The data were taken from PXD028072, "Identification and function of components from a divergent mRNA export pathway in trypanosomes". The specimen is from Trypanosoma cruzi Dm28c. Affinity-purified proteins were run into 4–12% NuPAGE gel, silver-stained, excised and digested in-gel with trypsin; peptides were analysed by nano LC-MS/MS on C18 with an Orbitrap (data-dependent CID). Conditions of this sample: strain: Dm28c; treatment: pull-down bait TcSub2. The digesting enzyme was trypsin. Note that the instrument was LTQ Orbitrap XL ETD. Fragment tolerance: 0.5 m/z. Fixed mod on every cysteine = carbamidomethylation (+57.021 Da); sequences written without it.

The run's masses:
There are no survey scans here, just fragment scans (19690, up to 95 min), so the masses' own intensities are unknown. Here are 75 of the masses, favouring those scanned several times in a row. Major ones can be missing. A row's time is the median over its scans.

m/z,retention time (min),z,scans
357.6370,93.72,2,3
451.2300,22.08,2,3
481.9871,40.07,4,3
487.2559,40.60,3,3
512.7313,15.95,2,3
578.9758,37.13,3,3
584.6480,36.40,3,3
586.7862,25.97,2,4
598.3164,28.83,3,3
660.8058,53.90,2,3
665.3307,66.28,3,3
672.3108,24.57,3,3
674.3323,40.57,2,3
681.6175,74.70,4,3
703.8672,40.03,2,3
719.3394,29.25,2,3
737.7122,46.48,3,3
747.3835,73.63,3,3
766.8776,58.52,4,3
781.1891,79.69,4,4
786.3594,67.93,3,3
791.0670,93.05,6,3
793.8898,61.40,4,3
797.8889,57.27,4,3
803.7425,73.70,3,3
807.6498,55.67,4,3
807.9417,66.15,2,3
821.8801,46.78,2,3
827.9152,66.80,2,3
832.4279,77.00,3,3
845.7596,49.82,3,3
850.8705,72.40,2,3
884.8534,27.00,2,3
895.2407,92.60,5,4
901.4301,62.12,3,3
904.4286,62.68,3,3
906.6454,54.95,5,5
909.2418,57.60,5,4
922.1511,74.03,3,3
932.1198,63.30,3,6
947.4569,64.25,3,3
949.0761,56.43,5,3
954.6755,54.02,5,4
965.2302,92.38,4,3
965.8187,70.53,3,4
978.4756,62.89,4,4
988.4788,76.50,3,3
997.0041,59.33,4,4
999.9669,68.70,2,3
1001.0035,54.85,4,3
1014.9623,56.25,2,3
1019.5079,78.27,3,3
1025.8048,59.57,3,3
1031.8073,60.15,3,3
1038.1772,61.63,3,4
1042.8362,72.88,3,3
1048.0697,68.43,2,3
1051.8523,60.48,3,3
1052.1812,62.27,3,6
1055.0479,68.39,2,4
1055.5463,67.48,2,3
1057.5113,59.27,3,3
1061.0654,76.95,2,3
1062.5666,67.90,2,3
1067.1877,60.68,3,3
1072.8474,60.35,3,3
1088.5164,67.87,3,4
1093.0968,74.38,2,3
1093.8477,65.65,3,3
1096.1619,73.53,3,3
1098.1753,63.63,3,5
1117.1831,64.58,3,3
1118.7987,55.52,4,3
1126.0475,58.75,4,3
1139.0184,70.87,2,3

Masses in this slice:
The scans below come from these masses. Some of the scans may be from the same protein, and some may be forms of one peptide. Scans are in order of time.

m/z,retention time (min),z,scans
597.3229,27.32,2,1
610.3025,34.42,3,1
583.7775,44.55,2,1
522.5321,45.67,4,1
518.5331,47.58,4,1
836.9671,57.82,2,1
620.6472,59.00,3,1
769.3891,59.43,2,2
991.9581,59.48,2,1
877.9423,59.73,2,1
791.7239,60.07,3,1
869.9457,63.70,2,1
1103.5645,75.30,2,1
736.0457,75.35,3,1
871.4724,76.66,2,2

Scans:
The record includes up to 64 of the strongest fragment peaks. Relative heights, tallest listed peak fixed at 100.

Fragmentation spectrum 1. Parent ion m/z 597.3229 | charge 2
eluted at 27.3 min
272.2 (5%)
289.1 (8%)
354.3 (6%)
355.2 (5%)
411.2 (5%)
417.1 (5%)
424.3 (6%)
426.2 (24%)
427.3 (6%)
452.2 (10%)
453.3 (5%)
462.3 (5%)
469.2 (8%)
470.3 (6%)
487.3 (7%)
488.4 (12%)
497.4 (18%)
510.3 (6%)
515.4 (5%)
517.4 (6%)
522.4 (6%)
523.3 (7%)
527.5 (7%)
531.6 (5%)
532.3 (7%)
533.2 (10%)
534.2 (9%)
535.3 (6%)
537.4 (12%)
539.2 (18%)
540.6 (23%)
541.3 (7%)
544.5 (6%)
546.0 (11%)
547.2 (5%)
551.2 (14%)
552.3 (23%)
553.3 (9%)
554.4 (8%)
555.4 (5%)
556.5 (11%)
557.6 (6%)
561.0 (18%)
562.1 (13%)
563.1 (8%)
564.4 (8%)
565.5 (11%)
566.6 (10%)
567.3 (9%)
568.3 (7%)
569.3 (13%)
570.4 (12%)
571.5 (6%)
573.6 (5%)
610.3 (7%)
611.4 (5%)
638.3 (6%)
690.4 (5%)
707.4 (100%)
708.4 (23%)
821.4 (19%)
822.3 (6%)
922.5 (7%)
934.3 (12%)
What it could be:
1. LSATNPALHNR (secure)
Protein: Cytoskeleton-associated protein CAP5.5 (TCDM_05540, V5DES7)
Assignments: y2 = 289.1; y3 = 426.2; y4 = 539.2; y5 = 610.3; y6 = 707.4; y7 = 821.4; y8 = 922.5; y9^2 = 497.4; b5 = 487.3; y6-NH3 = 690.4; b5-H2O = 469.2; b7-NH3 = 638.3; y3 iso1 = 427.3; y6 iso1 = 708.4; y7 iso1 = 822.3

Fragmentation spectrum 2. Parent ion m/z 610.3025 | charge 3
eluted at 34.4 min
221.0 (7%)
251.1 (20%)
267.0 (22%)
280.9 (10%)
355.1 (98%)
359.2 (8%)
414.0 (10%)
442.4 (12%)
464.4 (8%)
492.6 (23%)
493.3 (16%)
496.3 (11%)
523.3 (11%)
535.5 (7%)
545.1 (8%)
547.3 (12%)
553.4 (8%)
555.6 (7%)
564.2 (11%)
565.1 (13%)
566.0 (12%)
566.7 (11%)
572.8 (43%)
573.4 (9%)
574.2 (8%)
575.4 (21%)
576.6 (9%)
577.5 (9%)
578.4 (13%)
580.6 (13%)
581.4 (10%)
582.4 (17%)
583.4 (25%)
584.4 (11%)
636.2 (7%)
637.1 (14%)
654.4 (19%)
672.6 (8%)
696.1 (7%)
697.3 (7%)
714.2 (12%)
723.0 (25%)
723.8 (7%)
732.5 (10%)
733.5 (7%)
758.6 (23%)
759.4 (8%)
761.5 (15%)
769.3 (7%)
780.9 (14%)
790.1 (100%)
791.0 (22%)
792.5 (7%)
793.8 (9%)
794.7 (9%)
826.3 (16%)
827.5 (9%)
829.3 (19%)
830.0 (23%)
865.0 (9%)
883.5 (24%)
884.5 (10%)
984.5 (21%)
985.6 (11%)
What it could be:
1. LHGSYSSITGGDASHALR (secure)
Protein: Cytoskeleton-associated protein CAP5.5 (TCDM_05540, V5DES7)
Assignments: y3 = 359.2; y4 = 496.3; y5 = 583.4; y6 = 654.4; y7 = 769.3; y8 = 826.3; y9 = 883.5; y9^2 = 442.4; y10 = 984.5; y15^2 = 761.5; y16^2 = 790.1; y17^3 = 572.8; b2 = 251.1; b7 = 732.5; y5 iso1 = 584.4; y8 iso1 = 827.5; y9 iso1 = 884.5; y10 iso1 = 985.6

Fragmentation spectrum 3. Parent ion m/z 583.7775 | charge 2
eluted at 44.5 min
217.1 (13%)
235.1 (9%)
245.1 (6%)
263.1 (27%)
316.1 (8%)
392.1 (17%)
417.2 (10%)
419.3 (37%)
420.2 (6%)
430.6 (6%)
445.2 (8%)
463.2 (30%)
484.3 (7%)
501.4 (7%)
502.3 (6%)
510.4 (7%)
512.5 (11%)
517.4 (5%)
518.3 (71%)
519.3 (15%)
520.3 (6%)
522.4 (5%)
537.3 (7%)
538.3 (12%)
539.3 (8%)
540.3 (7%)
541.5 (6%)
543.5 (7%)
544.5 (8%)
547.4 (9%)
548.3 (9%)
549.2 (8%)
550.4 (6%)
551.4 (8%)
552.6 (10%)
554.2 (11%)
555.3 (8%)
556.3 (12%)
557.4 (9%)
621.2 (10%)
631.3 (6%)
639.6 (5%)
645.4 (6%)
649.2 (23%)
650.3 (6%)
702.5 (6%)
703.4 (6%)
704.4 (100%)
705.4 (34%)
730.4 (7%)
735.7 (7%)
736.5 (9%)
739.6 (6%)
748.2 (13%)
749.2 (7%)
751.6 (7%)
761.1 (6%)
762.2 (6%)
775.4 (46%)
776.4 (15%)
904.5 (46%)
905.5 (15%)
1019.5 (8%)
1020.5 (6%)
What it could be:
1. FDEAWVNASK (secure)
Protein: Cytoskeleton-associated protein CAP5.5 (TCDM_05540, V5DES7)
Assignments: y4 = 419.3; y5 = 518.3; y6 = 704.4; y7 = 775.4; y8 = 904.5; y9 = 1019.5; y9^2 = 510.4; b2 = 263.1; b3 = 392.1; b4 = 463.2; b5 = 649.2; b6 = 748.2; b9 = 1020.5; y2-NH3 = 217.1; b2-H2O = 245.1; b4-H2O = 445.2; b5-H2O = 631.3; b6-H2O = 730.4; a2 = 235.1; y4 iso1 = 420.2; y5 iso1 = 519.3; b5 iso1 = 650.3; y6 iso1 = 705.4; b6 iso1 = 749.2; y7 iso1 = 776.4; y8 iso1 = 905.5

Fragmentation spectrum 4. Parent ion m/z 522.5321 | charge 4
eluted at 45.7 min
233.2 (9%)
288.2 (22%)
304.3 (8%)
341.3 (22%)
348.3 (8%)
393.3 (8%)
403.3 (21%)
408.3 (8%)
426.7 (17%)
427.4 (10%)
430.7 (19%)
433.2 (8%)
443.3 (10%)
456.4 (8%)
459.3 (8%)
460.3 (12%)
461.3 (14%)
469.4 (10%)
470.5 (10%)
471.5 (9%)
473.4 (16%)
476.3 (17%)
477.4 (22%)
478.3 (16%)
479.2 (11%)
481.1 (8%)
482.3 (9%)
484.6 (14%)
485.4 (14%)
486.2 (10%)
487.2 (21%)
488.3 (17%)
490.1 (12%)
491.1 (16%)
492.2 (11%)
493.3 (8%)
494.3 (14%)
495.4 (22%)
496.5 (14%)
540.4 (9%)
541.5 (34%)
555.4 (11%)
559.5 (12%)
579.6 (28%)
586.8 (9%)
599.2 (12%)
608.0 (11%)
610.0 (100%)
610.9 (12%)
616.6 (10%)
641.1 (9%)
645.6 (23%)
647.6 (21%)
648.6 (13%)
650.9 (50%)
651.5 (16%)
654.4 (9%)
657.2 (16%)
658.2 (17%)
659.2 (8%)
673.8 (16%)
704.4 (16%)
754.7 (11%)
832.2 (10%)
What it could be:
1. M[+15.9949]LYRPDVDGRPIAAVEIR (secure)
Protein: Cytoskeleton-associated protein CAP5.5 (TCDM_05540, V5DES7)
Assignments: y2 = 288.2; y10^2 = 541.5; y14^2 = 754.7; y16^3 = 610.0; a2 = 233.2

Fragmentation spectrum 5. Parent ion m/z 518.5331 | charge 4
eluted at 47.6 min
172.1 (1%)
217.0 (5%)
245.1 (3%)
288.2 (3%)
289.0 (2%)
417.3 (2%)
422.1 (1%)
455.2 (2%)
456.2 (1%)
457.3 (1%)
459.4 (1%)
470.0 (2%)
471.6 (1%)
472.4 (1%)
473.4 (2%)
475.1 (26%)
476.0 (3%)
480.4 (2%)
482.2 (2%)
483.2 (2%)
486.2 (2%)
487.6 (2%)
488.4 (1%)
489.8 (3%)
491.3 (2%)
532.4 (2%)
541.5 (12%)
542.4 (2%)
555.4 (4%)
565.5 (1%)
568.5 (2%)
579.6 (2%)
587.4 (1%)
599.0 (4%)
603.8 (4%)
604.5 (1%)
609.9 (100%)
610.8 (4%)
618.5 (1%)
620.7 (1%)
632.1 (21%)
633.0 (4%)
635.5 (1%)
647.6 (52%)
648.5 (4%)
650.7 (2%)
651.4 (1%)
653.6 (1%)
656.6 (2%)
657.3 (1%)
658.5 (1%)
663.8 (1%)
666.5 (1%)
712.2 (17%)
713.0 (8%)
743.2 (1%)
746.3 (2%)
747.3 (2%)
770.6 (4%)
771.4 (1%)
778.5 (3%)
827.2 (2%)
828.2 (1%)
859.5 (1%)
Compared with scan 4, this peptide measures about 16.00 Da lighter. Recurring here: that scan's y2, y10^2 and y16^3.
What it could be:
1. MLYRPDVDGRPIAAVEIR (secure)
Protein: Cytoskeleton-associated protein CAP5.5 (TCDM_05540, V5DES7)
Assignments: y2 = 288.2; y3 = 417.3; y10^2 = 541.5; y11^2 = 599.0; y16^3 = 609.9; y17^3 = 647.6; b2 = 245.1; b14^2 = 778.5; a2 = 217.0

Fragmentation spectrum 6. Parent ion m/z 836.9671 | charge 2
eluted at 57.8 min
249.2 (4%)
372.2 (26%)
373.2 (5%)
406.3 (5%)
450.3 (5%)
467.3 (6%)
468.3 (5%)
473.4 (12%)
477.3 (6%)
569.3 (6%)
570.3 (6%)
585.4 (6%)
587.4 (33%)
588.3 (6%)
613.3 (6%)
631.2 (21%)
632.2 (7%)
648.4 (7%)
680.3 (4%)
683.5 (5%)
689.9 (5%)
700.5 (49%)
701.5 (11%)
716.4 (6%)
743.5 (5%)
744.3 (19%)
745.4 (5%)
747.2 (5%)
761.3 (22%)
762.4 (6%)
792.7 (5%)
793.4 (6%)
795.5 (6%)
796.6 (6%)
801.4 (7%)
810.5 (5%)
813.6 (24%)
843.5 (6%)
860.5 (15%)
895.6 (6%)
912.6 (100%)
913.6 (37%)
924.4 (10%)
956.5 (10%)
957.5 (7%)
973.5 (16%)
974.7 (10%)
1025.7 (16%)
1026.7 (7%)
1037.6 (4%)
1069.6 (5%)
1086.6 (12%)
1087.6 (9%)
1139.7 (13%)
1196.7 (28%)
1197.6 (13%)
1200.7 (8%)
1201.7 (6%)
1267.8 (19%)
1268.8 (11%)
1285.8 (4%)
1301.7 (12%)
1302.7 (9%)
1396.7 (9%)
What it could be:
1. YLEAGNIVLLNTPAGK (secure)
Protein: Cytoskeleton-associated protein CAP5.5 (TCDM_05540, V5DES7)
Assignments: y4 = 372.2; y5 = 473.4; y6 = 587.4; y7 = 700.5; y8 = 813.6; y9 = 912.6; y10 = 1025.7; y11 = 1139.7; y12 = 1196.7; y13 = 1267.8; y14 = 1396.7; b3 = 406.3; b4 = 477.3; b6 = 648.4; b7 = 761.3; b8 = 860.5; b9 = 973.5; b10 = 1086.6; b11 = 1200.7; b12 = 1301.7; y6-H2O = 569.3; y7-NH3 = 683.5; y8-H2O = 795.5; y9-NH3 = 895.6; b6-NH3 = 631.2; b7-H2O = 743.5; b7-NH3 = 744.3; b8-NH3 = 843.5; b9-NH3 = 956.5; b10-NH3 = 1069.6; a2 = 249.2; y4 iso1 = 373.2; y6 iso1 = 588.3; b6-NH3 iso1 = 632.2; y7 iso1 = 701.5; b7-NH3 iso1 = 745.4; b7 iso1 = 762.4; y9 iso1 = 913.6; b9-NH3 iso1 = 957.5; b9 iso1 = 974.7; y10 iso1 = 1026.7; b10 iso1 = 1087.6; y12 iso1 = 1197.6; b11 iso1 = 1201.7; y13 iso1 = 1268.8; b12 iso1 = 1302.7

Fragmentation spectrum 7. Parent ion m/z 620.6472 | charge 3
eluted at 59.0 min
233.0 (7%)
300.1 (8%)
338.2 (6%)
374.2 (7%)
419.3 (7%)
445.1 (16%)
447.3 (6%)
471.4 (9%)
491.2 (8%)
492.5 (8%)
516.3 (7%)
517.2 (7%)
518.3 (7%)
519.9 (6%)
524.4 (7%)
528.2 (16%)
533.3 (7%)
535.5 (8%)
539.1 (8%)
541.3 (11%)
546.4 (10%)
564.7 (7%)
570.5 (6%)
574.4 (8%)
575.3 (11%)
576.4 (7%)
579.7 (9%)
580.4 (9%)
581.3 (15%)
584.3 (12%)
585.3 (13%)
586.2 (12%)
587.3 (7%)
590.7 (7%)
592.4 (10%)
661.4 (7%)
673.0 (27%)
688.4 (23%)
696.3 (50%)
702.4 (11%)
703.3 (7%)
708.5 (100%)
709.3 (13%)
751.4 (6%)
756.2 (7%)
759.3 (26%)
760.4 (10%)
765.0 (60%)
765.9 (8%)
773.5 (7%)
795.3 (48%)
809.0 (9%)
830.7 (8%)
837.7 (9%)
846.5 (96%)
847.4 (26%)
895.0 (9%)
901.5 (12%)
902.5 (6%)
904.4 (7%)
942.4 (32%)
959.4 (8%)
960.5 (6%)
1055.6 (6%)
What it could be:
1. APYLAWAQLSAFCHPK (secure)
Protein: Protein mkt1 (TCDM_02077, V5BX20)
Assignments: y4 = 541.3; y5 = 688.4; y6 = 759.3; y8 = 959.4; y10^2 = 579.7; y11^2 = 673.0; y12^2 = 708.5; y13^2 = 765.0; y15^2 = 895.0; b5 = 516.3; b6 = 702.4; b7 = 773.5; b8 = 901.5; b14^2 = 809.0; y8-H2O^2 = 471.4; y14-H2O^2 = 837.7; y7 or y14^2 = 846.5; y6 iso1 = 760.4; b8 iso1 = 902.5; y8 iso1 = 960.5

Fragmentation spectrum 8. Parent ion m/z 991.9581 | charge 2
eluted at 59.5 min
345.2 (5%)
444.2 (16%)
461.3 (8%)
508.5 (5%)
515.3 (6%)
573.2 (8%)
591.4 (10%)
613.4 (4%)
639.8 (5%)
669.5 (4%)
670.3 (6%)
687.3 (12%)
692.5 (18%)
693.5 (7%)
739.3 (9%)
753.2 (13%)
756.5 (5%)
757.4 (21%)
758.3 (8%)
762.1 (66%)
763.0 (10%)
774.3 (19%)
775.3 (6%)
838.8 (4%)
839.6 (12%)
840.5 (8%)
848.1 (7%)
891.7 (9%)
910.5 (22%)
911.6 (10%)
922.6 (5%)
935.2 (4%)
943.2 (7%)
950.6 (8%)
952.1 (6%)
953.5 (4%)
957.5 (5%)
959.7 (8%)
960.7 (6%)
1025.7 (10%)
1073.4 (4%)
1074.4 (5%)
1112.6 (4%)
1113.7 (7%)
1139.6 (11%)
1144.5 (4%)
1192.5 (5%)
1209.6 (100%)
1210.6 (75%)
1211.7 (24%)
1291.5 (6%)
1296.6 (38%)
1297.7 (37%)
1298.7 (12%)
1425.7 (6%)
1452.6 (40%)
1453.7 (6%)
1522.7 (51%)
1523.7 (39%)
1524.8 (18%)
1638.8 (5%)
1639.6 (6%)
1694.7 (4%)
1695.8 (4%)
What it could be:
1. NSSGDPESPSDAFTFVVAR (secure)
Protein: Cytoskeleton-associated protein CAP5.5 (TCDM_05540, V5DES7)
Assignments: y3 = 345.2; y5 = 591.4; y6 = 692.5; y7 = 839.6; y8 = 910.5; y9 = 1025.7; y10 = 1112.6; y11 = 1209.6; y12 = 1296.6; y13 = 1425.7; y14 = 1522.7; y14^2 = 762.1; y16 = 1694.7; y16^2 = 848.1; y17^2 = 891.7; y18^2 = 935.2; b5 = 461.3; b7 = 687.3; b8 = 774.3; b11 = 1073.4; b12 = 1144.5; b13 = 1291.5; b16 = 1638.8; y11-NH3 = 1192.5; b7-NH3 = 670.3; b8-NH3 = 757.4; y4 or b5-NH3 = 444.2; y6 iso1 = 693.5; b8-NH3 iso1 = 758.3; b8 iso1 = 775.3; y7 iso1 = 840.5; y8 iso1 = 911.6; y11 iso1 = 1210.6; y12 iso1 = 1297.7; y14 iso1 = 1523.7; b16 iso1 = 1639.6; y16 iso1 = 1695.8

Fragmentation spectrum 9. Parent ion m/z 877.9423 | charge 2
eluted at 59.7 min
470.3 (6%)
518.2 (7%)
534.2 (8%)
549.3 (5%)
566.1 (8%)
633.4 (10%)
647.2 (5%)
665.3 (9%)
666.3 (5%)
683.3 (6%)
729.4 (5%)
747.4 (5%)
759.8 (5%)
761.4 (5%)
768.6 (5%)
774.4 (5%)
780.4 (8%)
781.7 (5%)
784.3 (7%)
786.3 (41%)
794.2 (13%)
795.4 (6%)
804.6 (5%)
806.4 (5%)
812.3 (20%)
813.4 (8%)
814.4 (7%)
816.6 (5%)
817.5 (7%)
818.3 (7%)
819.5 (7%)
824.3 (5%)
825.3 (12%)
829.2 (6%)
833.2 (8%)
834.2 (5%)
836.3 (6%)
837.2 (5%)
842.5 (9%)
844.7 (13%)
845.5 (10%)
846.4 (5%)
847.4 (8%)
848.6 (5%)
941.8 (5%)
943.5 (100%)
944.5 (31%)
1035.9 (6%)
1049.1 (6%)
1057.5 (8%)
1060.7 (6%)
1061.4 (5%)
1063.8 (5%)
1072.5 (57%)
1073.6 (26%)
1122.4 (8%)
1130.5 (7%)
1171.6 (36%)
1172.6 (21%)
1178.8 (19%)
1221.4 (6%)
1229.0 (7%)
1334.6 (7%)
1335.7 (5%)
What it could be:
1. GEFSYVEPNVVLM[+15.9949]VR (secure)
Protein: Cytoskeleton-associated protein CAP5.5 (TCDM_05540, V5DES7)
Assignments: y4 = 534.2; y5 = 633.4; y8 = 943.5; y9 = 1072.5; y10 = 1171.6; b6 = 683.3; b7 = 812.3; b10 = 1122.4; b11 = 1221.4; b5-H2O = 566.1; b6-H2O = 665.3; b7-H2O = 794.2; a7 = 784.3; b6-H2O iso1 = 666.3; b7 iso1 = 813.4; y8 iso1 = 944.5; y9 iso1 = 1073.6; y10 iso1 = 1172.6

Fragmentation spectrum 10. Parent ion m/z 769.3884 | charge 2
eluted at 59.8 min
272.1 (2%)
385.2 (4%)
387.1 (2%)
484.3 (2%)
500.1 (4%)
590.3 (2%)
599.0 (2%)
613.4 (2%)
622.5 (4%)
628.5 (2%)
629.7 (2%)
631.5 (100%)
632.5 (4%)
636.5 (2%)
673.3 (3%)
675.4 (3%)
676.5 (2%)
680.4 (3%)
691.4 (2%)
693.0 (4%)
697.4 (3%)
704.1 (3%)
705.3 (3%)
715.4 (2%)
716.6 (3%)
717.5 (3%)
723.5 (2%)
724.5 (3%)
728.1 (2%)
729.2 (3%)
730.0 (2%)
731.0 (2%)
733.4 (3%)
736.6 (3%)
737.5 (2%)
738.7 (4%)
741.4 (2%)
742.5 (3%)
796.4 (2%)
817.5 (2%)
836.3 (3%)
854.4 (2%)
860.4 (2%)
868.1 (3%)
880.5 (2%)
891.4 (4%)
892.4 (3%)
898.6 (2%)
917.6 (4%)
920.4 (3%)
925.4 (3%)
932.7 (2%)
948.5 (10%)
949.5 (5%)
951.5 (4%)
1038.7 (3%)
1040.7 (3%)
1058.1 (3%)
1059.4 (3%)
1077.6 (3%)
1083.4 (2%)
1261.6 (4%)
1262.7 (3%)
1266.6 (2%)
What it could be:
1. FEPSEGPYFVLPR (secure)
Protein: Cytoskeleton-associated protein CAP5.5 (TCDM_05540, V5DES7)
Assignments: y2 = 272.1; y3 = 385.2; y4 = 484.3; y7 = 891.4; y8 = 948.5; y9 = 1077.6; y11 = 1261.6; b5 = 590.3; b11 = 1266.6; y5-H2O = 613.4; y9-H2O = 1059.4; y5 or y11^2 = 631.5; y7 iso1 = 892.4; y8 iso1 = 949.5; y11 iso1 = 1262.7

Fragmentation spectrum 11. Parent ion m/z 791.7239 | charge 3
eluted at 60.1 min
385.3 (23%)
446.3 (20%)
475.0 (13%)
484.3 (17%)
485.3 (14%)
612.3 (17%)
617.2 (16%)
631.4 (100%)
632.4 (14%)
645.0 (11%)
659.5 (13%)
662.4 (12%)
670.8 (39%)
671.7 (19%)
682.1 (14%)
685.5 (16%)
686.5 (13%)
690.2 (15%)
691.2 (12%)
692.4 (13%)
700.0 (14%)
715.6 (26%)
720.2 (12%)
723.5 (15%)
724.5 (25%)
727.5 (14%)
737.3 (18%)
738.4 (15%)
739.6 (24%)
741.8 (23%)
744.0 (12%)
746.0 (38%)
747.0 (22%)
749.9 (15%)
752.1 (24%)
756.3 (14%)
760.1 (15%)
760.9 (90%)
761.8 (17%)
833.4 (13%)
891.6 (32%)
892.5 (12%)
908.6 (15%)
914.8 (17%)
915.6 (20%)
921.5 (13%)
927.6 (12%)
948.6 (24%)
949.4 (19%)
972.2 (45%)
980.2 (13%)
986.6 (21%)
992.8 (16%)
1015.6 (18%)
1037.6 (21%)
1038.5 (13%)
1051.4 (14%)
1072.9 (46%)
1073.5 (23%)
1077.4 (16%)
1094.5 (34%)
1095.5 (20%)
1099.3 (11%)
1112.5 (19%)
Compared with scan 10, the neutral mass is about 835.39 Da heavier. Recurring here: that scan's y3, y4, y7 and y8.
What it could be:
1. EVAMNYKFEPSEGPYFVLPR (secure)
Protein: Cytoskeleton-associated protein CAP5.5 (TCDM_05540, V5DES7)
Assignments: y3 = 385.3; y4 = 484.3; y5 = 631.4; y7 = 891.6; y8 = 948.6; y8^2 = 475.0; y14^2 = 833.4; y16^2 = 972.2; y17^2 = 1037.6; y18^2 = 1072.9; b9 = 1112.5; b13^2 = 741.8; b9-H2O = 1094.5; y5 iso1 = 632.4; y7 iso1 = 892.5

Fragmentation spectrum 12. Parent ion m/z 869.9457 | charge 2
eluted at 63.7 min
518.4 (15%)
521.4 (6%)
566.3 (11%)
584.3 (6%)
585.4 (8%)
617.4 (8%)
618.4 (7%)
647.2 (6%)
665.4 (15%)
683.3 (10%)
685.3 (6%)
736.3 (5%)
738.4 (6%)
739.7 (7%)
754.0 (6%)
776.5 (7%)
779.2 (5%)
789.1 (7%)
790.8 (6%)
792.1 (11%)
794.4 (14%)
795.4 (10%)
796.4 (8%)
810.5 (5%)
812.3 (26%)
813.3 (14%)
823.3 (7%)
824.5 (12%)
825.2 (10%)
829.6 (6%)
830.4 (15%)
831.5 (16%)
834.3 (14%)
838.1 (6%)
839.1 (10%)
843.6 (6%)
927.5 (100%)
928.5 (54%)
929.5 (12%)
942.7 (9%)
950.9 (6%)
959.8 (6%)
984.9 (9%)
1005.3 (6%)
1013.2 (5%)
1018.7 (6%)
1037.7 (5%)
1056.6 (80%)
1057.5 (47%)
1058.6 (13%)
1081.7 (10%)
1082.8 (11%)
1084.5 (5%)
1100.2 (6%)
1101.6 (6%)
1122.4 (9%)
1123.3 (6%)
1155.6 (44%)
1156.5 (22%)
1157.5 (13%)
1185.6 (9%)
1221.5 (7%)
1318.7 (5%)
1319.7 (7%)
Compared with scan 9, this peptide measures about 15.99 Da lighter. Shared peaks include scan 9's b6, b7, b10 and b11. Shifted by that mass: that scan's y4 to 518.4, y5 to 617.4, y8 to 927.5, y9 to 1056.6, y10 to 1155.6.
What it could be:
1. GEFSYVEPNVVLMVR (secure)
Protein: Cytoskeleton-associated protein CAP5.5 (TCDM_05540, V5DES7)
Assignments: y4 = 518.4; y5 = 617.4; y7 = 830.4; y8 = 927.5; y9 = 1056.6; y10 = 1155.6; y11 = 1318.7; b5 = 584.3; b6 = 683.3; b7 = 812.3; b10 = 1122.4; b11 = 1221.5; b5-H2O = 566.3; b6-H2O = 665.4; b7-H2O = 794.4; b9-H2O = 1005.3; b7 iso1 = 813.3; y8 iso1 = 928.5; y9 iso1 = 1057.5; b10 iso1 = 1123.3; y10 iso1 = 1156.5

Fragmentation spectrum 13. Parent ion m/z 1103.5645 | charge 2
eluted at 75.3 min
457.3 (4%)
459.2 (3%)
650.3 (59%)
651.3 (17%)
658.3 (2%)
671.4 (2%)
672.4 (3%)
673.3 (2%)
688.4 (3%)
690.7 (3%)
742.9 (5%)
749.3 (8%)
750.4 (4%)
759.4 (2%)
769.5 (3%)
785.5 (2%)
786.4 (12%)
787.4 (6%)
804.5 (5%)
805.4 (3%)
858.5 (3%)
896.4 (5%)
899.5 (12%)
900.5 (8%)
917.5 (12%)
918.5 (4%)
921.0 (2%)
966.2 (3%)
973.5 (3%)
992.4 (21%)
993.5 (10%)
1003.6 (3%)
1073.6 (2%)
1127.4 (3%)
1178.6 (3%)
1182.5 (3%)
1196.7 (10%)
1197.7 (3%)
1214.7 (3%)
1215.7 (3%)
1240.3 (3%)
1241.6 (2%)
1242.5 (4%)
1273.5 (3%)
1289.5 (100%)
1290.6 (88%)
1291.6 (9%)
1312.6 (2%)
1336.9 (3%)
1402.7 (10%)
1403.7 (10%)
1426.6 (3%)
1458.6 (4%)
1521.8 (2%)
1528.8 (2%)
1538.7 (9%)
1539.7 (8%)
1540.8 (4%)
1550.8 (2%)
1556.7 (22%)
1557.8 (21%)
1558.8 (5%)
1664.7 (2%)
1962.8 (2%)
What it could be:
1. TVLLDDFLPTVNEVPCFAR (probable)
Protein: Cytoskeleton-associated protein CAP5.5 (TCDM_05540, V5DES7)
Assignments: y5 = 650.3; y6 = 749.3; y8 = 992.4; y11 = 1289.5; y12 = 1402.7; y14 = 1664.7; y17^2 = 1003.6; b7 = 804.5; b8 = 917.5; b11 = 1214.7; b14 = 1556.7; y9-H2O = 1073.6; b7-H2O = 786.4; b8-H2O = 899.5; b11-H2O = 1196.7; b14-H2O = 1538.7; a14 = 1528.8; y5 iso1 = 651.3; y6 iso1 = 750.4; b7-H2O iso1 = 787.4; b7 iso1 = 805.4; b8-H2O iso1 = 900.5; b8 iso1 = 918.5; y8 iso1 = 993.5; b11-H2O iso1 = 1197.7; y11 iso1 = 1290.6; y12 iso1 = 1403.7; b14 iso1 = 1557.8

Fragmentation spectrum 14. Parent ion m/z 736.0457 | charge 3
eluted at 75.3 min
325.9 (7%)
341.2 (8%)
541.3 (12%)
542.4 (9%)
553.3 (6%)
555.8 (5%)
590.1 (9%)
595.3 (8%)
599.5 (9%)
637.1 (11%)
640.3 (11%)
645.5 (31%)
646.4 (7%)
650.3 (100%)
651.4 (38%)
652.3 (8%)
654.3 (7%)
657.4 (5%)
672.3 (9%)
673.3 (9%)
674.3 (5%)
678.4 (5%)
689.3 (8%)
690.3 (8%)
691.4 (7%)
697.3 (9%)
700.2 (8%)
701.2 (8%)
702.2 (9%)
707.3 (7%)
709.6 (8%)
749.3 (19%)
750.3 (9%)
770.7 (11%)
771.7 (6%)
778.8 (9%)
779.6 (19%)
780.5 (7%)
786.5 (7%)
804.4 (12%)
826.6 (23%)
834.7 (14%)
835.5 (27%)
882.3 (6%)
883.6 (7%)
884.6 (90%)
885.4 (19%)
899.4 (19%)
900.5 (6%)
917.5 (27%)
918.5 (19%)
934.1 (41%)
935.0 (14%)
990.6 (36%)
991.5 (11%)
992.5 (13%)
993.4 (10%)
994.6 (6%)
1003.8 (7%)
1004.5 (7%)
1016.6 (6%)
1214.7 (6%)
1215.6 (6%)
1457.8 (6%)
Same neutral mass as scan 13, in a different charge state and at about the same time. Recurring here: that scan's b7, b8, b11, y5, y6, y8 and y17^2.
What it could be:
1. TVLLDDFLPTVNEVPCFAR (secure)
Protein: Cytoskeleton-associated protein CAP5.5 (TCDM_05540, V5DES7)
Assignments: y4 = 553.3; y5 = 650.3; y6 = 749.3; y8 = 992.5; y11^2 = 645.5; y12^2 = 702.2; y17^2 = 1003.8; b6 = 657.4; b7 = 804.4; b8 = 917.5; b11 = 1214.7; b13 = 1457.8; b14^2 = 778.8; b18^2 = 1016.6; b6-NH3 = 640.3; b7-H2O = 786.5; y5 iso1 = 651.4; y6 iso1 = 750.3; b8 iso1 = 918.5; y8 iso1 = 993.4

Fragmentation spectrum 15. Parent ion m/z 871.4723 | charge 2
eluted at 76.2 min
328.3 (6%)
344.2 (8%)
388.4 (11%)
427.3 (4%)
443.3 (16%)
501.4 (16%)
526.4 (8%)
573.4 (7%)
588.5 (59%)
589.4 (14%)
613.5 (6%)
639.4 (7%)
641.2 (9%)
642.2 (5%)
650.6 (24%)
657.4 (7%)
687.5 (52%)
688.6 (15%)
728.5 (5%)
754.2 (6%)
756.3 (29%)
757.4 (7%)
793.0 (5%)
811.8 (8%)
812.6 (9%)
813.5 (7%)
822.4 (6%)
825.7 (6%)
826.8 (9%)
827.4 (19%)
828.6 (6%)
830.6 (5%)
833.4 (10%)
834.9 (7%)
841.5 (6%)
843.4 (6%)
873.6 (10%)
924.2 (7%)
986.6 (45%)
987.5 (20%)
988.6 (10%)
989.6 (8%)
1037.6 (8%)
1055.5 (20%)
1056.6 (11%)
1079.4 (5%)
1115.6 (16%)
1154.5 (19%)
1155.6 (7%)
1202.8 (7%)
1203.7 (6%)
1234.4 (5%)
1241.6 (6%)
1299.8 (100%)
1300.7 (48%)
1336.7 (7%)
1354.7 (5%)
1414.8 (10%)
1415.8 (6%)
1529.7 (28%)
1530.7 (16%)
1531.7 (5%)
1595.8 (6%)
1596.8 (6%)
What it could be:
1. VLDDPSELWVSLLQK (secure)
Protein: Cytoskeleton-associated protein CAP5.5 (TCDM_05540, V5DES7)
Assignments: y3 = 388.4; y4 = 501.4; y5 = 588.5; y6 = 687.5; y7 = 873.6; y8 = 986.6; y9 = 1115.6; y10 = 1202.8; y11 = 1299.8; y11^2 = 650.6; y12 = 1414.8; y13 = 1529.7; b3 = 328.3; b4 = 443.3; b7 = 756.3; b9 = 1055.5; b10 = 1154.5; b11 = 1241.6; b12 = 1354.7; b14 = 1595.8; b9-H2O = 1037.6; b12-H2O = 1336.7; a8 = 841.5; y5 iso1 = 589.4; y6 iso1 = 688.6; b7 iso1 = 757.4; y8 iso1 = 987.5; b9 iso1 = 1056.6; b10 iso1 = 1155.6; y10 iso1 = 1203.7; y11 iso1 = 1300.7; y12 iso1 = 1415.8; y13 iso1 = 1530.7; b14 iso1 = 1596.8

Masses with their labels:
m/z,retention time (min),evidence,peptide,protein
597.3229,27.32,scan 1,LSATNPALHNR,Cytoskeleton-associated protein CAP5.5 (V5DES7)
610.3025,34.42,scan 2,LHGSYSSITGGDASHALR,Cytoskeleton-associated protein CAP5.5 (V5DES7)
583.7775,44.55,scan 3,FDEAWVNASK,Cytoskeleton-associated protein CAP5.5 (V5DES7)
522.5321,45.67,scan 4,M[+15.9949]LYRPDVDGRPIAAVEIR,Cytoskeleton-associated protein CAP5.5 (V5DES7)
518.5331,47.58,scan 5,MLYRPDVDGRPIAAVEIR,Cytoskeleton-associated protein CAP5.5 (V5DES7)
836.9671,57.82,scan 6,YLEAGNIVLLNTPAGK,Cytoskeleton-associated protein CAP5.5 (V5DES7)
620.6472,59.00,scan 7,APYLAWAQLSAFCHPK,Protein mkt1 (V5BX20)
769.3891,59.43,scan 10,FEPSEGPYFVLPR,Cytoskeleton-associated protein CAP5.5 (V5DES7)
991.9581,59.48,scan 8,NSSGDPESPSDAFTFVVAR,Cytoskeleton-associated protein CAP5.5 (V5DES7)
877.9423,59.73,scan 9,GEFSYVEPNVVLM[+15.9949]VR,Cytoskeleton-associated protein CAP5.5 (V5DES7)
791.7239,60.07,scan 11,EVAMNYKFEPSEGPYFVLPR,Cytoskeleton-associated protein CAP5.5 (V5DES7)
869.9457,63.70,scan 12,GEFSYVEPNVVLMVR,Cytoskeleton-associated protein CAP5.5 (V5DES7)
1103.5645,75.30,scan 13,TVLLDDFLPTVNEVPCFAR,Cytoskeleton-associated protein CAP5.5 (V5DES7)
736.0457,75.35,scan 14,TVLLDDFLPTVNEVPCFAR,Cytoskeleton-associated protein CAP5.5 (V5DES7)
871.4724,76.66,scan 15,VLDDPSELWVSLLQK,Cytoskeleton-associated protein CAP5.5 (V5DES7)

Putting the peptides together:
- Scans 1, 2, 3, 4, 5, 6, 8, 9, 10, 11, 12, 13, 14 and 15: 11 peptides of Cytoskeleton-associated protein CAP5.5 (TCDM_05540, V5DES7). These scans cover residues 229-246, 324-357, 362-379, 389-398, 413-428, 535-549, 597-635 and 670-680 of its 792 residues.